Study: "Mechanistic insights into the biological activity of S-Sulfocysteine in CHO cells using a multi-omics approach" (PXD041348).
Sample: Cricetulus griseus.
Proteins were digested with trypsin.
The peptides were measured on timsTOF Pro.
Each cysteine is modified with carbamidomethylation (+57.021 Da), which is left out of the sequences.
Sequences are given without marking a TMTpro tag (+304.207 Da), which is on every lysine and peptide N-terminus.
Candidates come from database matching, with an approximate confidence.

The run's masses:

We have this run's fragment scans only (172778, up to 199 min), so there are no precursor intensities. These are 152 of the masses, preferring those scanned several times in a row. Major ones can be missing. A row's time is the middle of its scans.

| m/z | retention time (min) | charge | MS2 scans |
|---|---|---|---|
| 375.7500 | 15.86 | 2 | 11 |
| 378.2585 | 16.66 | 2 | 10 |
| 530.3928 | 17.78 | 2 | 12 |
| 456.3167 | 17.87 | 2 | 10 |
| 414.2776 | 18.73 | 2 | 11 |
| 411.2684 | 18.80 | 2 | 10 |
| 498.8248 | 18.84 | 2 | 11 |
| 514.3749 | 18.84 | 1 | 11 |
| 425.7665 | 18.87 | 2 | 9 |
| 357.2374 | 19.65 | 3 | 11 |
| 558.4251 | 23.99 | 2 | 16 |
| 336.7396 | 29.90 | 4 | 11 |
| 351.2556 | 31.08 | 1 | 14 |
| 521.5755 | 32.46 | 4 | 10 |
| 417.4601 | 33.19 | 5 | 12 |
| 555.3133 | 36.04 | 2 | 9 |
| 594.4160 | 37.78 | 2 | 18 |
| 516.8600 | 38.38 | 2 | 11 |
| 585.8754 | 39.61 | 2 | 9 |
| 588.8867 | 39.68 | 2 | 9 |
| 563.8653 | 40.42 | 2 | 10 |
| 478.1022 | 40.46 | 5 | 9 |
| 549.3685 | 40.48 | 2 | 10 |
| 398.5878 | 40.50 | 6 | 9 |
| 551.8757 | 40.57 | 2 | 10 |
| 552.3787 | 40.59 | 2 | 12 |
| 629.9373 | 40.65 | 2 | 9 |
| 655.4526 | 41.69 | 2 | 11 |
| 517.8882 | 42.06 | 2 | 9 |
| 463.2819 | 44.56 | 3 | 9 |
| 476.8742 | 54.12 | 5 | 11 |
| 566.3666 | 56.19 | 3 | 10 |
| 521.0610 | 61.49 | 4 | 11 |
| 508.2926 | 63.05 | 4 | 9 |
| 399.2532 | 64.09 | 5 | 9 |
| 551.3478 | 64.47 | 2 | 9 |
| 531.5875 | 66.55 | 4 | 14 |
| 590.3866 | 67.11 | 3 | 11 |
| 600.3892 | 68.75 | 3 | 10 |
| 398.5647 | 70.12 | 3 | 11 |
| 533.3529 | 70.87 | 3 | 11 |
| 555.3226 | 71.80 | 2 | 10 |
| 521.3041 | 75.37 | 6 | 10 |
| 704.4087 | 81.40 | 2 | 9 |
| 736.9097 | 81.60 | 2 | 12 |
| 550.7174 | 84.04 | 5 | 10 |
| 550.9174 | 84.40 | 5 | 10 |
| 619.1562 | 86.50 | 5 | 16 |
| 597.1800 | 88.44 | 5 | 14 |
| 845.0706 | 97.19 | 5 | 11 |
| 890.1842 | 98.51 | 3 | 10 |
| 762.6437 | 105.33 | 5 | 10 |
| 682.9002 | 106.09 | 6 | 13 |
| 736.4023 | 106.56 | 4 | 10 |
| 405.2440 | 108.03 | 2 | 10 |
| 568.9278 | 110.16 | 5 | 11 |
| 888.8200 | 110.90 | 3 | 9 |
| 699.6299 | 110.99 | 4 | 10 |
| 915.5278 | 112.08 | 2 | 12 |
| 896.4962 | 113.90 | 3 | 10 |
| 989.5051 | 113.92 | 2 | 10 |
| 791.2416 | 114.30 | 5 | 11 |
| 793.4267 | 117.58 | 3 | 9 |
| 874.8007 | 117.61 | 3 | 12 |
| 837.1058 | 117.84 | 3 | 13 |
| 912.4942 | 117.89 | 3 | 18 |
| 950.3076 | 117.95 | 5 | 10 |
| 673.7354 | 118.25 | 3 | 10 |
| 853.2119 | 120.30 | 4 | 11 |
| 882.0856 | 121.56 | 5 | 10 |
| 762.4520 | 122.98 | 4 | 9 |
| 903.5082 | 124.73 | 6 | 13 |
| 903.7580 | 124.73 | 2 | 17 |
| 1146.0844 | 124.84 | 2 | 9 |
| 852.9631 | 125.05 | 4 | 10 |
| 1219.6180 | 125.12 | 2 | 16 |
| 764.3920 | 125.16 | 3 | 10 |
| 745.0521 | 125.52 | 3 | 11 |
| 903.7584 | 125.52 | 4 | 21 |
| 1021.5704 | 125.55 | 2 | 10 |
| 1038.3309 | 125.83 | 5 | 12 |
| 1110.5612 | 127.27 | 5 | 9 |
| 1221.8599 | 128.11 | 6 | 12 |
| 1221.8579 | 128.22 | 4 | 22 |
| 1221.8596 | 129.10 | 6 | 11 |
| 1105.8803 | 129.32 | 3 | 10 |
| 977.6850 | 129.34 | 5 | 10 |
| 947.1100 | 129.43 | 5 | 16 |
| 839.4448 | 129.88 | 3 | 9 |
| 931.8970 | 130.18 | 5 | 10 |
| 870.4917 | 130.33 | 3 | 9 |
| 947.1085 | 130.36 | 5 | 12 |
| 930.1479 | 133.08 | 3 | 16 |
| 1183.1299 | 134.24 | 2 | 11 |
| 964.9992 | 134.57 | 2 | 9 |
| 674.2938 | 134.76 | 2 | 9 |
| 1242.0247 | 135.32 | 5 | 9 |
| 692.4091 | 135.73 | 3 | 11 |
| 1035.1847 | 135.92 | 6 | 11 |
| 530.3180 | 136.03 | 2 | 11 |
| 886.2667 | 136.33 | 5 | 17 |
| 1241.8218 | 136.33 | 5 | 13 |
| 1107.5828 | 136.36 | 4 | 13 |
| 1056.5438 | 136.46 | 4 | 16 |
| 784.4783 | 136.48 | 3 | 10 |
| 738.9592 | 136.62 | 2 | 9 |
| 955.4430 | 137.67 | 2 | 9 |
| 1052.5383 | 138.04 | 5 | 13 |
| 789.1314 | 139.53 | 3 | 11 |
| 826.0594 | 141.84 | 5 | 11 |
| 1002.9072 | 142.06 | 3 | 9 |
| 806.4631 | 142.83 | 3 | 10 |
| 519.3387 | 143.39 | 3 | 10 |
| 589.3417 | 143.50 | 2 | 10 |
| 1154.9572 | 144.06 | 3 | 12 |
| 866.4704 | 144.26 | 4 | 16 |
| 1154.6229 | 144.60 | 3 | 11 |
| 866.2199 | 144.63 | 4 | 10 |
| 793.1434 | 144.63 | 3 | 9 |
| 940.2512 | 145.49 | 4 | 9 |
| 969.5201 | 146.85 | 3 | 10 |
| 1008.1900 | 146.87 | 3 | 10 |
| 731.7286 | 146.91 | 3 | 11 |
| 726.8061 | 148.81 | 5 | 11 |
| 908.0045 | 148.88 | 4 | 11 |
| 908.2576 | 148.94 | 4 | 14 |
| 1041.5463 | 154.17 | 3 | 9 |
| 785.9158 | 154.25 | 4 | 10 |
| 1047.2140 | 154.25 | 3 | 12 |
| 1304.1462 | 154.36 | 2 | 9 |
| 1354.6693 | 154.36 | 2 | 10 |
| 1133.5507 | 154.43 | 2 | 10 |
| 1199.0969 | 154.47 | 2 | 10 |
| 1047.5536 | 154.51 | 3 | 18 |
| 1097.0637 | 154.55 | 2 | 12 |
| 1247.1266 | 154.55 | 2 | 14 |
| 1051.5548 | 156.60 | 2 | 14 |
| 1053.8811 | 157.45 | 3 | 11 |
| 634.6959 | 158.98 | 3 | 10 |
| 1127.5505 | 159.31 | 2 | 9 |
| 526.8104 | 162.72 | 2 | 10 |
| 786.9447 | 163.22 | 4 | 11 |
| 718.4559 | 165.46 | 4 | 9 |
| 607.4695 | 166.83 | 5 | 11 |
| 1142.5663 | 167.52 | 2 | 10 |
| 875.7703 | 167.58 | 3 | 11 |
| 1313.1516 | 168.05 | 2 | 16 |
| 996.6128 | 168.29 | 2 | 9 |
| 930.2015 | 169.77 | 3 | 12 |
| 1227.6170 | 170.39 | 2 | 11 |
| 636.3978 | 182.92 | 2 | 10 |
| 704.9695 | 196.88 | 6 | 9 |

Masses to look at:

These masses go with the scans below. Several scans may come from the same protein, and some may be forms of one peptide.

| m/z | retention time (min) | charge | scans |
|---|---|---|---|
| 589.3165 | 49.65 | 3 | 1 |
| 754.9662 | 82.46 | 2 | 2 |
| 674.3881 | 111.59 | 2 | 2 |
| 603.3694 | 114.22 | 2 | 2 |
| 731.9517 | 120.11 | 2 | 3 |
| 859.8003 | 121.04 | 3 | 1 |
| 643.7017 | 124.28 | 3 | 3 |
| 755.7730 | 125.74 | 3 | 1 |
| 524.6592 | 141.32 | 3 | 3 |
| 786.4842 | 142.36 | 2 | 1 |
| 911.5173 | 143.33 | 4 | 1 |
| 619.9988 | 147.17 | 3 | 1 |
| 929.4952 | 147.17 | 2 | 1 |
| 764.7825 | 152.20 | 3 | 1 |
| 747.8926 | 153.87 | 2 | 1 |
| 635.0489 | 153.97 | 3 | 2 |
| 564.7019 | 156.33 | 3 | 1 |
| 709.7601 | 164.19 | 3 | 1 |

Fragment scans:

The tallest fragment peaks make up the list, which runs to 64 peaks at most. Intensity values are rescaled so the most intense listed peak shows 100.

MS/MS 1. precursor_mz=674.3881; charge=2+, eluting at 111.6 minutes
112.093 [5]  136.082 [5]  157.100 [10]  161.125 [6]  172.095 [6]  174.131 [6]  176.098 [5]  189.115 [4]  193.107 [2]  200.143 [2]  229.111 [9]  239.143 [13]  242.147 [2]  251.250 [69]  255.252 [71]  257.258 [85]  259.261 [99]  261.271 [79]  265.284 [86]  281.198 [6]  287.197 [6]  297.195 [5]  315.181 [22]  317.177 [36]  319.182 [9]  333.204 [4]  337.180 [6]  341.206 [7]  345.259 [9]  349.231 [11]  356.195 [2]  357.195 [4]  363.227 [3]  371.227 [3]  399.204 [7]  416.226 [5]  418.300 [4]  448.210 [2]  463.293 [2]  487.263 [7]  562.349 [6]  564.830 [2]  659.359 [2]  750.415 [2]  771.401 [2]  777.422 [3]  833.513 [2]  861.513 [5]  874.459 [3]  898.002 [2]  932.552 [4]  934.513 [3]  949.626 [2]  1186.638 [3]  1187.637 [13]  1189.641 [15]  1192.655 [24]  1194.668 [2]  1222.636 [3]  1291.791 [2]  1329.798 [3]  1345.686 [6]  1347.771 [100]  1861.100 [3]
Interpretation: LGSLWAPSGR
Posterior probability: 0.90
Alternative assignments: none
Protein: Antigen peptide transporter 1 (Tap2, G3HQS9)
Assignments: 337.18 is y6 2+ | 399.20 is y4-NH3 | 416.23 is y4 | 418.30 is b1 | 487.26 is y5 | 562.35 is b3 | 861.51 is b5 | 932.55 is b6 | 1347.77 is precursor

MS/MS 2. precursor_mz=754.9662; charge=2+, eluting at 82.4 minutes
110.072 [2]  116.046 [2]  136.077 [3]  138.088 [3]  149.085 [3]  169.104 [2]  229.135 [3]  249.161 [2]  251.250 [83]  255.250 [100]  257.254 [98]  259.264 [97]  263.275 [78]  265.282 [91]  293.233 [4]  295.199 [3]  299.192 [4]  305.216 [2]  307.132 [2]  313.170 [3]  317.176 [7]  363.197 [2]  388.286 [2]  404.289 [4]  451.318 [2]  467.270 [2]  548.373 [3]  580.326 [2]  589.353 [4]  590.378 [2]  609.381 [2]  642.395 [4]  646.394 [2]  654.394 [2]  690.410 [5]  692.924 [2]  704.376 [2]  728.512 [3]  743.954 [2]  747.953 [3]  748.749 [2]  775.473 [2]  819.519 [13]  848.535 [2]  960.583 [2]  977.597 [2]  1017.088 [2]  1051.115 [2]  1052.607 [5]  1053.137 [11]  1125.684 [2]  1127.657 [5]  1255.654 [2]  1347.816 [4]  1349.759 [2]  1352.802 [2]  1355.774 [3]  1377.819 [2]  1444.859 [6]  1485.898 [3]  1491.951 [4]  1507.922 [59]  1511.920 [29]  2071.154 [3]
Interpretation: VQGTPLASK
Posterior probability: 0.90
Alternative assignments: none
Protein: rRNA adenine N(6)-methyltransferase (Dimt1, G3GV26)
Assignments: 404.29 is b1 | 451.32 is y1 | 589.35 is b3 | 609.38 is y3 | 690.41 is b4 | 819.52 is y5 | 960.58 is y7-NH3 | 977.60 is y7

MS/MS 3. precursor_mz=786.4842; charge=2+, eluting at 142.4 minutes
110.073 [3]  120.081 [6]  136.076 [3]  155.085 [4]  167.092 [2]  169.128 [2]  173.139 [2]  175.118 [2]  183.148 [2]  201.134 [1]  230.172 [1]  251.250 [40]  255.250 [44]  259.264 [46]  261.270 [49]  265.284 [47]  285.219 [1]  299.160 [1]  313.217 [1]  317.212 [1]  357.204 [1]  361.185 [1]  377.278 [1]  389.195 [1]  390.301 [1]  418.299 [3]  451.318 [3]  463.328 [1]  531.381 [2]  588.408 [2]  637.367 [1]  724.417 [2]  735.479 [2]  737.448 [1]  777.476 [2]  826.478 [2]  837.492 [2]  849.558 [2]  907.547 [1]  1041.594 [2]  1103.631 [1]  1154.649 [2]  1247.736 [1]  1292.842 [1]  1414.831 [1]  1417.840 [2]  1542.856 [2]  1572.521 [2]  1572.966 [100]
Interpretation: LLGFLGSEK
Posterior probability: 0.90
Alternative assignments: none
Protein: Antigen peptide transporter 1 (Tap2, G3HQS9)
Assignments: 120.08 is Imm-F | 390.30 is a1 | 418.30 is b1 | 451.32 is y1 | 531.38 is b2 | 588.41 is b3 | 724.42 is y4 | 735.48 is b4 | 777.48 is precursor-H2O 2+ | 837.49 is y5 | 1041.59 is y7 | 1103.63 is b8-H2O

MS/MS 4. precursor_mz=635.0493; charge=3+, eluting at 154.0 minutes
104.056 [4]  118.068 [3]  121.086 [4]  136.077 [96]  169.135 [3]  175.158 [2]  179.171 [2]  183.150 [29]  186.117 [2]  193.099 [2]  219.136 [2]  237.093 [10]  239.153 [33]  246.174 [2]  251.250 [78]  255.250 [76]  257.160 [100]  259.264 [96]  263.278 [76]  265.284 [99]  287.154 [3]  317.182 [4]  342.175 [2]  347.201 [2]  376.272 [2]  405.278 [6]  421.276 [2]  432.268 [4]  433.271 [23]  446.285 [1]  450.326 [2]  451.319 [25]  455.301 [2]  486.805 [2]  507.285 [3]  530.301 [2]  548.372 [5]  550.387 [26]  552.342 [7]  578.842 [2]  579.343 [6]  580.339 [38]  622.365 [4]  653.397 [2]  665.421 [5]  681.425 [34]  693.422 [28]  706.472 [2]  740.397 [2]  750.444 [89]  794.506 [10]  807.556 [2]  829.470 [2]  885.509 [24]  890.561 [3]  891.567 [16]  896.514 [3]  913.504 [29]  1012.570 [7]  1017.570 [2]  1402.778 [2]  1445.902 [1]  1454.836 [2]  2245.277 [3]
Interpretation: QFLGYVPIMVK
Posterior probability: 0.99
Alternative assignments: none
Protein: DNA-directed RNA polymerase subunit beta (Polr1b, A0A8C2M4S2)
Assignments: 136.08 is Imm-Y | 405.28 is a1 | 433.27 is b1 | 446.29 is y5 2+ | 451.32 is y1 | 550.39 is y2 | 552.34 is a2 | 580.34 is b2 | 665.42 is a3 | 681.43 is y3 | 693.42 is b3 | 750.44 is b4 | 794.51 is y4 | 885.51 is a5 | 891.57 is y5 | 913.50 is b5 | 1012.57 is b6

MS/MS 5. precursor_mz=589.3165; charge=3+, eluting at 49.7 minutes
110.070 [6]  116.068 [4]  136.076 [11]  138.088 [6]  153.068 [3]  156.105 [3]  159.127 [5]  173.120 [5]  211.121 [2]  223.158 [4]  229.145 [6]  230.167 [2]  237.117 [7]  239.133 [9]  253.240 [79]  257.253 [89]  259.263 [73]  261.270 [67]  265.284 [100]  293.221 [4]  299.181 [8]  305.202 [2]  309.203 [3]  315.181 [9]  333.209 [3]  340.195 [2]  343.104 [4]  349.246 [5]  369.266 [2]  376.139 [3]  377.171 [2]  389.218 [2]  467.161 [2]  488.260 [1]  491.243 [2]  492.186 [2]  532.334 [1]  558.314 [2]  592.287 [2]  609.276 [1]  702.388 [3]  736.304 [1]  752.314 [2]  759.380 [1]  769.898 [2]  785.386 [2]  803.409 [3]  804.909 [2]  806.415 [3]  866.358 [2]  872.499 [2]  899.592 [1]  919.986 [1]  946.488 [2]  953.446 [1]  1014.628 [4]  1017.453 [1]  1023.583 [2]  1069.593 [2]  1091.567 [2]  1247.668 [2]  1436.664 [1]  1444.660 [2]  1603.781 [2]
Interpretation: KYNCTVCGR
Posterior probability: 0.90
Alternative assignments: none
Protein: DNA-directed RNA polymerase subunit beta (Polr1b, A0A8C2M4S2)
Assignments: 136.08 is Imm-Y | 369.27 is b1 2+ | 491.24 is y4 | 592.29 is y5 | 752.31 is y6 | 759.38 is b7-NH3 2+ | 866.36 is y7 | 1014.63 is b3

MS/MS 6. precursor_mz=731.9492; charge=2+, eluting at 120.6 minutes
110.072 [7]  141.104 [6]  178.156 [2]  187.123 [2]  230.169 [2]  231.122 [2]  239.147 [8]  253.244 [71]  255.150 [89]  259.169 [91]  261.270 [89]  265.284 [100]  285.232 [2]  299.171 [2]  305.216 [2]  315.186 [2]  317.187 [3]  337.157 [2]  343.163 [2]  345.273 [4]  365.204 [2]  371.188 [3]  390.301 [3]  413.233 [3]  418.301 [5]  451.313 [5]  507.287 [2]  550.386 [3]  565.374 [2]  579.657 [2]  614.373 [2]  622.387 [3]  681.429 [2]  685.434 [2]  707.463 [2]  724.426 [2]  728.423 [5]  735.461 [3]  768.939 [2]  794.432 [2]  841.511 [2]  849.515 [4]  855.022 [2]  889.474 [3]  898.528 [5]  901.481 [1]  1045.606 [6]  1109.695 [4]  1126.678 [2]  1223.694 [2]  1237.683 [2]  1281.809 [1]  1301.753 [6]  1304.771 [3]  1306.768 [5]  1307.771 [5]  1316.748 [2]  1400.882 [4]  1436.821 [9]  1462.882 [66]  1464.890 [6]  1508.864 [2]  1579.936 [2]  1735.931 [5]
Interpretation: IFGINKY
Posterior probability: 0.45
Alternative assignments: LFGINKY 0.45
Protein: ORM1-like protein (Ormdl3, G3INW0)
Assignments, taking the likeliest candidate: 305.22 is whole tag | 390.30 is a1 | 418.30 is b1 | 565.37 is b2 | 614.37 is y2 | 622.39 is b3 | 728.42 is y3 | 735.46 is b4 | 841.51 is y4 | 849.52 is b5 | 898.53 is y5 | 1045.61 is y6 | 1281.81 is b6 | 1462.88 is precursor

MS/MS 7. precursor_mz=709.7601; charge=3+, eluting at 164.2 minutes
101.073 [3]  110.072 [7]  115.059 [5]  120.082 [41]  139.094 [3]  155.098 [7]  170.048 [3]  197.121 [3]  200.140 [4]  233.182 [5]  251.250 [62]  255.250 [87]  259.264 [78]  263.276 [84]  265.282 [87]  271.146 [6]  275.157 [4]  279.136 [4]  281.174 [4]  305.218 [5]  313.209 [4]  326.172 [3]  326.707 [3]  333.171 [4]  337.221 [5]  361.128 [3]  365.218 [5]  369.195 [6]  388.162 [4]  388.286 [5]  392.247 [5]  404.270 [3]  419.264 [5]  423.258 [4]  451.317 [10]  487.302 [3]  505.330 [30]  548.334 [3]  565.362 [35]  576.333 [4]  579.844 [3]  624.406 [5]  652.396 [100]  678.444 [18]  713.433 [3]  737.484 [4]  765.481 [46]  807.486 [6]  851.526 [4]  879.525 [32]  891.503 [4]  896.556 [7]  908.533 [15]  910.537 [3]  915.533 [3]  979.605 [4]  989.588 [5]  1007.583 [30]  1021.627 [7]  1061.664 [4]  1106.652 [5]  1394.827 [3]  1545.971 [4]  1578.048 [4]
Interpretation: SIFLNQVLTEINK
Posterior probability: 0.99
Alternative assignments: none
Protein: Exocyst complex component Sec8 (Exoc4, A0A8C2M746)
Assignments: 120.08 is Imm-F | 392.25 is b1 | 451.32 is y1 | 505.33 is b2 | 548.33 is y2-NH3 | 565.36 is y2 | 624.41 is a3 | 652.40 is b3 | 678.44 is y3 | 737.48 is a4 | 765.48 is b4 | 807.49 is y4 | 851.53 is a5 | 879.53 is b5 | 891.50 is y5-NH3 | 908.53 is y5 | 989.59 is b6-H2O | 1007.58 is b6 | 1021.63 is y6 | 1106.65 is b7

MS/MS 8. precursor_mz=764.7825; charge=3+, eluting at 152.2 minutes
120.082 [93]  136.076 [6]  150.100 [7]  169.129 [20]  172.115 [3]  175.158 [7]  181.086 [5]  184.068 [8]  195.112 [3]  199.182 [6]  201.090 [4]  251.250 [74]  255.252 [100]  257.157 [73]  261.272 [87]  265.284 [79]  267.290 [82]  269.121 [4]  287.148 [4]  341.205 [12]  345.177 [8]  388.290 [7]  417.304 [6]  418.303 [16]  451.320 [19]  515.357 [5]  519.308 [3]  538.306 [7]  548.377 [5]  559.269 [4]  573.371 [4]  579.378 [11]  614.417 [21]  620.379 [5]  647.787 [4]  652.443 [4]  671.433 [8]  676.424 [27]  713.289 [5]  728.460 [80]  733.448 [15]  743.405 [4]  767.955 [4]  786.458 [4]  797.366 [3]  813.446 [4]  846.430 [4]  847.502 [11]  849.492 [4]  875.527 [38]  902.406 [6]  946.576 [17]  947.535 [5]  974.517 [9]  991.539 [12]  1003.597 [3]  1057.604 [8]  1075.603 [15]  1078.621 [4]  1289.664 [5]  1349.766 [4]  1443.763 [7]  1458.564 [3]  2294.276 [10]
Interpretation: LPVGGFAELIGSNGPQK
Posterior probability: 0.99
Alternative assignments: none
Protein: E3 ubiquitin-protein ligase (Wwp2, G3I017)
Assignments: 120.08 is Imm-F | 269.12 is internal NGP | 418.30 is b1 | 451.32 is y1 | 515.36 is b2 | 579.38 is y2 | 614.42 is b3 | 671.43 is b4 | 676.42 is y3 | 728.46 is b5 | 733.45 is y4 | 847.50 is y5 | 875.53 is b6 | 946.58 is b7 | 974.52 is y7-NH3 | 991.54 is y7 | 1057.60 is b8-H2O | 1075.60 is b8

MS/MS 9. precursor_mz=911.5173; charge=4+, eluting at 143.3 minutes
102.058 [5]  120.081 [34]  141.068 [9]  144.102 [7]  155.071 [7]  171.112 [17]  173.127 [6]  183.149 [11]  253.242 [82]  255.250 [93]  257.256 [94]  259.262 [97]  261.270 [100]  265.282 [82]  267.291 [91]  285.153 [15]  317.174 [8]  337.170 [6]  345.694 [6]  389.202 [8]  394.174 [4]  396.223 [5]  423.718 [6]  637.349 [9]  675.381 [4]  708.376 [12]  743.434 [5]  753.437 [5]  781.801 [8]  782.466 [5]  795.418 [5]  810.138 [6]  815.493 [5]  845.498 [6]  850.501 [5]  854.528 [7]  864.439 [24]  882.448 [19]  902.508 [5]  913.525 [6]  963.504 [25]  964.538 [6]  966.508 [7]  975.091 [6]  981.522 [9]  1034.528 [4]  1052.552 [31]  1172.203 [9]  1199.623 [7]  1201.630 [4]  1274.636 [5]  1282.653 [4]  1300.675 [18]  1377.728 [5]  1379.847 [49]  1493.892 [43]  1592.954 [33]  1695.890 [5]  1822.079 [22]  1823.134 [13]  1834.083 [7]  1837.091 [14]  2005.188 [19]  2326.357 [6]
Interpretation: SSGTASSVAFTPLQGLEIVNPQAAEKK
Posterior probability: 0.99
Alternative assignments: none
Protein: U4/U6 small nuclear ribonucleoprotein Prp31 (Prpf31, A0A8C2LMM4)
Assignments: 120.08 is Imm-F | 396.22 is internal PLQG | 637.35 is b4 | 708.38 is b5 | 781.80 is y16 3+ | 795.42 is b6 | 815.49 is y17 3+ | 864.44 is b7-H2O | 882.45 is b7 | 963.50 is b8-H2O | 981.52 is b8 | 1052.55 is b9 | 1172.20 is y16 2+ | 1199.62 is b10 | 1282.65 is b11-H2O | 1300.68 is b11 | 1379.85 is y7 | 1493.89 is y8 | 1592.95 is y9 | 1695.89 is b15 | 2005.19 is y13 | 2326.36 is y16-NH3

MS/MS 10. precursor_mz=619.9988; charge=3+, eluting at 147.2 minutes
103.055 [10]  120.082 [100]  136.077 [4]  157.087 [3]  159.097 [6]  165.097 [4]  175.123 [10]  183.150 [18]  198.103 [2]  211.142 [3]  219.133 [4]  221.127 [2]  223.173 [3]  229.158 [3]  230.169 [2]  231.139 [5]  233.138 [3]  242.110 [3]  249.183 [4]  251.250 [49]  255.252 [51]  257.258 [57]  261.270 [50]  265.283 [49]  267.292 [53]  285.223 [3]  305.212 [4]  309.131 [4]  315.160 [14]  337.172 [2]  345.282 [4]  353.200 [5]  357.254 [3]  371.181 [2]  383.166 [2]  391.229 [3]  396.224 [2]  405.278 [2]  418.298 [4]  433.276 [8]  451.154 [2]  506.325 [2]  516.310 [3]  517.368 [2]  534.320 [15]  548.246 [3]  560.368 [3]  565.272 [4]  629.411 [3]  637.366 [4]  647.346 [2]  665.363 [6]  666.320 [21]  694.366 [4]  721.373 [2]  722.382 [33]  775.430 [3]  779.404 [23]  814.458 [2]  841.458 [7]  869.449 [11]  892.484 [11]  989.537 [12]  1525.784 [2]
Interpretation: QTMGFPLLTFQDR
Posterior probability: 0.99
Alternative assignments: none
Protein: DNA-directed RNA polymerase subunit beta (Polr1b, A0A8C2M4S2)
Assignments: 120.08 is Imm-F | 305.21 is whole tag | 405.28 is a1 | 433.28 is b1 | 506.33 is a2 | 516.31 is b2-H2O | 534.32 is b2 | 548.25 is y4-NH3 | 565.27 is y4 | 637.37 is a3 | 647.35 is b3-H2O | 665.36 is b3 | 666.32 is y5 | 722.38 is b4 | 779.40 is y6 | 841.46 is a5 | 869.45 is b5 | 892.48 is y7 | 989.54 is y8

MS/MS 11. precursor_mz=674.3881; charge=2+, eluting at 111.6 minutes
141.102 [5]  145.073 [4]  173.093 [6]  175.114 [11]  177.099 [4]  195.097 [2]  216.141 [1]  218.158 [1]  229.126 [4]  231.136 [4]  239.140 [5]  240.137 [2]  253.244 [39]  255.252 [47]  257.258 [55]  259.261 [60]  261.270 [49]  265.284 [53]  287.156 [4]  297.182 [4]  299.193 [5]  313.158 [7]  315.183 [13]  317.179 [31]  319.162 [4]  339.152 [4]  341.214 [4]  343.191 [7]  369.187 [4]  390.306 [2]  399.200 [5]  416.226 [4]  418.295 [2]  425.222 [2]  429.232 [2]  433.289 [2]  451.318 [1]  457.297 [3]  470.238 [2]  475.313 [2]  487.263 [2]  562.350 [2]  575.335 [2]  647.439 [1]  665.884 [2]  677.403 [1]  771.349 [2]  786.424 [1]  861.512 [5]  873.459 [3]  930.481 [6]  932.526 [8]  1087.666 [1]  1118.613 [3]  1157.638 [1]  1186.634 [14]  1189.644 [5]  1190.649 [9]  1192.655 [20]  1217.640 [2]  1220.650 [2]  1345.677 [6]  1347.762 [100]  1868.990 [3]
Same precursor as scan 1 and at about the same time. Shared peaks include scan 1's b1, b3, b5, y4 and y5.
Interpretation: LGSLWAPSGR
Posterior probability: 0.90
Alternative assignments: none
Protein: Antigen peptide transporter 1 (Tap2, G3HQS9)
Assignments: 390.31 is a1 | 399.20 is y4-NH3 | 416.23 is y4 | 418.30 is b1 | 470.24 is y5-NH3 | 475.31 is b2 | 487.26 is y5 | 562.35 is b3 | 665.88 is precursor-NH3 2+ | 786.42 is y7 | 861.51 is b5 | 873.46 is y8 | 930.48 is y9 | 1347.76 is precursor

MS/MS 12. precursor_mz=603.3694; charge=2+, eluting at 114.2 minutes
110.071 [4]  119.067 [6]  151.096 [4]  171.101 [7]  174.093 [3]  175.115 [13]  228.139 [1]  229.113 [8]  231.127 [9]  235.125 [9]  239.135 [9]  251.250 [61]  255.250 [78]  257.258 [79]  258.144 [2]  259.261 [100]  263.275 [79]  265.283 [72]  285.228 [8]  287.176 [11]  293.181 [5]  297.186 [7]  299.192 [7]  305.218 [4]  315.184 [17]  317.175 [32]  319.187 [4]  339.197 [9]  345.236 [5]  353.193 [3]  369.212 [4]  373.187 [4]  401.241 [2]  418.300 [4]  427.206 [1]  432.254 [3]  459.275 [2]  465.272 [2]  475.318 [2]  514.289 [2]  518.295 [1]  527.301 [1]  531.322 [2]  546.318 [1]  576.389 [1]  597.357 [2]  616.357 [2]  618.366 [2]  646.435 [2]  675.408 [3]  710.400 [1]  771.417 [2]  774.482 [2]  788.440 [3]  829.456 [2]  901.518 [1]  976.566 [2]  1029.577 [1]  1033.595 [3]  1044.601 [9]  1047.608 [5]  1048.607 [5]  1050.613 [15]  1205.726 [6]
Interpretation: unknown

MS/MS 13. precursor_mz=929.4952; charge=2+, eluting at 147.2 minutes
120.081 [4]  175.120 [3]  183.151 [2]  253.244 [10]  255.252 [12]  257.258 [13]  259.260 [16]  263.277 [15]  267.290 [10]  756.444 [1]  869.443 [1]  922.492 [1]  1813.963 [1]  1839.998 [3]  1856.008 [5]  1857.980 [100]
Interpretation: QTMGFPLLTFQDR
Posterior probability: 0.60
Alternative assignments: other 0.40
Protein: DNA-directed RNA polymerase subunit beta (Polr1b, A0A8C2M4S2), if the peptide is right
Assignments: 120.08 is Imm-F | 175.12 is y1 | 869.44 is b5 | 1857.98 is precursor

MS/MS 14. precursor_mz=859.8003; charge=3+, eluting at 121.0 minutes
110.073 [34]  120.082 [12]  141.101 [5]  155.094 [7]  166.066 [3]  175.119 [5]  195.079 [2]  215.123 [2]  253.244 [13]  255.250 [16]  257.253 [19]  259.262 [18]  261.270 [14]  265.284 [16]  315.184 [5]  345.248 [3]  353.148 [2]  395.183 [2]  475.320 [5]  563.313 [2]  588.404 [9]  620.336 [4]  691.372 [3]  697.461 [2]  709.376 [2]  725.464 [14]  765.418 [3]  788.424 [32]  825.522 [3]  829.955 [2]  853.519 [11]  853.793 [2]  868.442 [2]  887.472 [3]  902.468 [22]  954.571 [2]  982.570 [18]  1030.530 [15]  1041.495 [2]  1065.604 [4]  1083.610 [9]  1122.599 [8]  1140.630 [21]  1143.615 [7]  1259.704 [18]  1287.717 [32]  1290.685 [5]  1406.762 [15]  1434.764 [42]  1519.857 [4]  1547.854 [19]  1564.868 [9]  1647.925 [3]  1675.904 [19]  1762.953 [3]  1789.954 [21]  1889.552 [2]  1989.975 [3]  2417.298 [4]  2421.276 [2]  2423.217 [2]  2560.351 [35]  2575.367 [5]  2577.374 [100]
Interpretation: AVLHQETGFFLQNPAGSITSR
Posterior probability: 0.99
Alternative assignments: none
Protein: Antigen peptide transporter 1 (Tap2, G3HQS9)
Assignments: 110.07 is Imm-H | 120.08 is Imm-F | 175.12 is y1 | 475.32 is b2 | 563.31 is y5 | 588.40 is b3 | 620.34 is y6 | 691.37 is y7 | 709.38 is b10-NH3 2+ | 725.46 is b4 | 765.42 is b11-H2O 2+ | 788.42 is y8 | 825.52 is a5 | 829.96 is b12-NH3 2+ | 853.52 is b5 | 853.79 is precursor-H2O 3+ | 902.47 is y9 | 954.57 is a6 | 982.57 is b6 | 1030.53 is y10 | 1065.60 is b7-H2O | 1083.61 is b7 | 1140.63 is b8 | 1143.62 is y11 | 1259.70 is a9 | 1287.72 is b9 | 1290.69 is y12 | 1434.76 is b10 | 1519.86 is a11 | 1547.85 is b11 | 1647.93 is a12 | 1675.90 is b12 | 1789.95 is b13 | 1989.98 is y18 | 2577.37 is precursor

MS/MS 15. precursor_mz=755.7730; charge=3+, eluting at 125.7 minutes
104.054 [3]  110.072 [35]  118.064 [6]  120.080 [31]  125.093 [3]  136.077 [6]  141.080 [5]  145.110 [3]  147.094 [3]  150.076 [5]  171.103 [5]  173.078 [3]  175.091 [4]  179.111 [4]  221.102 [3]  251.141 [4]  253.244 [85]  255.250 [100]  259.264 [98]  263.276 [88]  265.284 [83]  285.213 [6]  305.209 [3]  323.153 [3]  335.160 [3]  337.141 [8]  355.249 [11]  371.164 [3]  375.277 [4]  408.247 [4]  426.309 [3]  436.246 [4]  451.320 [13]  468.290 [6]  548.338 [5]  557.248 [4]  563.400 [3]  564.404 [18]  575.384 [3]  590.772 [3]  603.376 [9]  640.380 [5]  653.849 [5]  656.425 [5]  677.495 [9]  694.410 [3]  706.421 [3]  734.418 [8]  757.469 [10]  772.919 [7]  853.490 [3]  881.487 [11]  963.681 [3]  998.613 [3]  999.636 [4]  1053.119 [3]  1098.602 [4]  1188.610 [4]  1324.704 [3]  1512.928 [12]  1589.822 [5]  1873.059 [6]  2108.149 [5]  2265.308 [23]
Interpretation: AGGLMFNTGIGQHILK
Posterior probability: 0.90
Alternative assignments: none
Protein: rRNA adenine N(6)-methyltransferase (Dimt1, G3GV26)
Assignments: 104.05 is Imm-M | 110.07 is Imm-H | 120.08 is Imm-F | 451.32 is y1 | 564.40 is y2 | 575.38 is a4 | 603.38 is b4 | 706.42 is a5 | 734.42 is b5 | 853.49 is a6 | 881.49 is b6 | 999.64 is y6 | 2265.31 is precursor

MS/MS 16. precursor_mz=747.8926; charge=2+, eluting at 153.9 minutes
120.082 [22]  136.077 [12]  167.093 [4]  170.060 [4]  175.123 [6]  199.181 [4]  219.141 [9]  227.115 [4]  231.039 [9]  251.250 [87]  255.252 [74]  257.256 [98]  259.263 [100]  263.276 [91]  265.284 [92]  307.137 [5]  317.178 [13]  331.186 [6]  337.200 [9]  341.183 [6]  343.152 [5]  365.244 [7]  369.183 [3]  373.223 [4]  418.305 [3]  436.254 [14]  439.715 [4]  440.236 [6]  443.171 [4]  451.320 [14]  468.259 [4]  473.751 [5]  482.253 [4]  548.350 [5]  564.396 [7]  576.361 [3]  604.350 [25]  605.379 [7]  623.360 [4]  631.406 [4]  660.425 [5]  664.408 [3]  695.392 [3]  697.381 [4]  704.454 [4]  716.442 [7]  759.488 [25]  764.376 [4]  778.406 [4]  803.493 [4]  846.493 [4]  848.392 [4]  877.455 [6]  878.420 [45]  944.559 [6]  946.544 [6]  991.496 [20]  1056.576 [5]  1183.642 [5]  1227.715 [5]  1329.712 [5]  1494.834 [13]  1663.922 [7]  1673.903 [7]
Interpretation: MPACNIMLLGA
Posterior probability: 0.60
Alternative assignments: other 0.40
Protein: U4/U6 small nuclear ribonucleoprotein Prp31 (Prpf31, A0A8C2LMM4), if the peptide is right
Assignments: 436.25 is b1 | 576.36 is a3 | 604.35 is b3 | 764.38 is b4 | 878.42 is b5 | 991.50 is b6

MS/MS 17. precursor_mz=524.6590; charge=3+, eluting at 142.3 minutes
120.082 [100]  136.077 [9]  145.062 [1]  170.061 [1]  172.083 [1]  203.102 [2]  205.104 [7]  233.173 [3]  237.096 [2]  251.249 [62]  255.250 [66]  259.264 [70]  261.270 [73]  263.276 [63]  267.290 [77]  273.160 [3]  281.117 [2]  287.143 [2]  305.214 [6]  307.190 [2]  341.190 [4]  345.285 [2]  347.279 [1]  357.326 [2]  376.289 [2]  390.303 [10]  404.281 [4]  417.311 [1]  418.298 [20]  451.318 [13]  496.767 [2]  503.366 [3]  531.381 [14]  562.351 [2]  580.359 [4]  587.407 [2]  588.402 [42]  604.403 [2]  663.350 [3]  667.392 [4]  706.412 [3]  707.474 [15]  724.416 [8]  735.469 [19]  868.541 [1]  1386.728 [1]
The same neutral mass as scan 3, in a different charge state and at about the same time. Recurring here: that scan's b1, b2, b3, b4, y1 and y4.
Interpretation: LLGFLGSEK
Posterior probability: 0.99
Alternative assignments: none
Protein: Antigen peptide transporter 1 (Tap2, G3HQS9)
Assignments: 120.08 is Imm-F | 305.21 is whole tag | 390.30 is a1 | 418.30 is b1 | 451.32 is y1 | 531.38 is b2 | 562.35 is y2-H2O | 580.36 is y2 | 588.40 is b3 | 667.39 is y3 | 707.47 is a4 | 724.42 is y4 | 735.47 is b4

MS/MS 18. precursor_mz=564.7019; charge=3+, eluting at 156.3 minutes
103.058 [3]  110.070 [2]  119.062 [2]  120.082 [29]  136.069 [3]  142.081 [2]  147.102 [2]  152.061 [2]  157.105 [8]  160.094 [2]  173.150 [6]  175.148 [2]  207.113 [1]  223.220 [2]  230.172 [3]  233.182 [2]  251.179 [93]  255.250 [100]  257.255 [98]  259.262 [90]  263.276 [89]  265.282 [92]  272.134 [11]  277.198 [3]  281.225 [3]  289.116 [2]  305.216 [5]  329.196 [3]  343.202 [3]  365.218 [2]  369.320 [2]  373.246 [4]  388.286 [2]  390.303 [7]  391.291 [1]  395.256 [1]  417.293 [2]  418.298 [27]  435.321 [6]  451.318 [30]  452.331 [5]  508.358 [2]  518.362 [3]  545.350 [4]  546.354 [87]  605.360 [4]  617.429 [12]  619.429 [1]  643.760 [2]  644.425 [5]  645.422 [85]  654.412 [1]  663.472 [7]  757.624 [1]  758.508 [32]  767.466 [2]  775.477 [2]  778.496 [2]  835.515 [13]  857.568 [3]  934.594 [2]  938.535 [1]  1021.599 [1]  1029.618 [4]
Interpretation: LQVLVGDVLK
Posterior probability: 0.99
Alternative assignments: none
Protein: rRNA adenine N(6)-methyltransferase (Dimt1, G3GV26)
Assignments: 390.30 is a1 | 418.30 is b1 | 451.32 is y1 | 518.36 is a2 | 546.35 is b2 | 617.43 is a3 | 645.42 is b3 | 663.47 is y3 | 758.51 is b4 | 778.50 is y4 | 835.52 is y5 | 857.57 is b5 | 934.59 is y6 | 1029.62 is b7

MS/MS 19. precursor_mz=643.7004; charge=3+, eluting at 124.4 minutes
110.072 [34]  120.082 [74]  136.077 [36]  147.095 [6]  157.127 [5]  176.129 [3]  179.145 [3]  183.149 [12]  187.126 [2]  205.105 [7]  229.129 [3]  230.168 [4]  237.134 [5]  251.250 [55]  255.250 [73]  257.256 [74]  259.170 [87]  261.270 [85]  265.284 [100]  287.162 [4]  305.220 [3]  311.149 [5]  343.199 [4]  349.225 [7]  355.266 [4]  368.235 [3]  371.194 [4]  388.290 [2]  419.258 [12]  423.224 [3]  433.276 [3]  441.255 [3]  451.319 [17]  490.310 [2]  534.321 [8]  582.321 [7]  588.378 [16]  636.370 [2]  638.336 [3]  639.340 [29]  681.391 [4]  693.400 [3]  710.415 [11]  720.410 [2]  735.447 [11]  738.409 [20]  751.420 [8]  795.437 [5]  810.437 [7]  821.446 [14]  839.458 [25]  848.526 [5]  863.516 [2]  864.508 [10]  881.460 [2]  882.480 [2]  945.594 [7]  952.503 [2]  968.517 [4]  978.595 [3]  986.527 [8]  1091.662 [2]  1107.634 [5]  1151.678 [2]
Interpretation: QTFEAAILTQLHPR
Posterior probability: 0.99
Alternative assignments: none
Protein: Exosome complex component RRP41 (Exosc4, A0A8C2MNC3)
Assignments: 110.07 is Imm-H | 120.08 is Imm-F | 433.28 is b1 | 534.32 is b2 | 681.39 is b3 | 751.42 is y6 | 810.44 is b4 | 864.51 is y7 | 881.46 is b5 | 952.50 is b6

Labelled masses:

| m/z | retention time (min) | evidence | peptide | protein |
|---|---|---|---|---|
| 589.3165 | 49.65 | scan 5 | KYNCTVCGR | Polr1b |
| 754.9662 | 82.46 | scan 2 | VQGTPLASK | Dimt1 |
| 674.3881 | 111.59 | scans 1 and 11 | LGSLWAPSGR | Tap2 |
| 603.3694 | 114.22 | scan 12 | not assigned | - |
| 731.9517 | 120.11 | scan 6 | IFGINKY (I or L uncertain) | Ormdl3 |
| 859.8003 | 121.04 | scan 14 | AVLHQETGFFLQNPAGSITSR | Tap2 |
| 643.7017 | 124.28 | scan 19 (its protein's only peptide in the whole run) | QTFEAAILTQLHPR | Exosc4 (rests on one peptide) |
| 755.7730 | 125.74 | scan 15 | AGGLMFNTGIGQHILK | Dimt1 |
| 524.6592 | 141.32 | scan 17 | LLGFLGSEK | Tap2 |
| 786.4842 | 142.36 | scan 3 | LLGFLGSEK | Tap2 |
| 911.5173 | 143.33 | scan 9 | SSGTASSVAFTPLQGLEIVNPQAAEKK | Prpf31 |
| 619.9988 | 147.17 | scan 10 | QTMGFPLLTFQDR | Polr1b |
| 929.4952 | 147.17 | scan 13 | QTMGFPLLTFQDR (uncertain) | Polr1b, if the peptide is right |
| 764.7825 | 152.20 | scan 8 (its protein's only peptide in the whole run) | LPVGGFAELIGSNGPQK | Wwp2 (rests on one peptide) |
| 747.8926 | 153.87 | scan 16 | MPACNIMLLGA (uncertain) | Prpf31, if the peptide is right |
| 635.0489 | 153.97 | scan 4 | QFLGYVPIMVK | Polr1b |
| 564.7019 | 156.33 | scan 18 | LQVLVGDVLK | Dimt1 |
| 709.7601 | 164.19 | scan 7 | SIFLNQVLTEINK | Exoc4 |

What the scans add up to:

- Scans 1, 3, 11, 14 and 17: 3 peptides of Antigen peptide transporter 1 (Tap2, G3HQS9). These scans cover residues 133-142, 152-160 and 243-263 of its 725 residues.
- Scans 2, 15 and 18: 3 peptides of rRNA adenine N(6)-methyltransferase (Dimt1, G3GV26). These scans cover residues 25-40 and 98-116 of its 313 residues.
- Scans 4, 5 and 10: 3 peptides of DNA-directed RNA polymerase subunit beta (Polr1b, A0A8C2M4S2). These scans cover residues 132-142, 694-706 and 1095-1103 of its 1135 residues. Scan 13 may belong here too.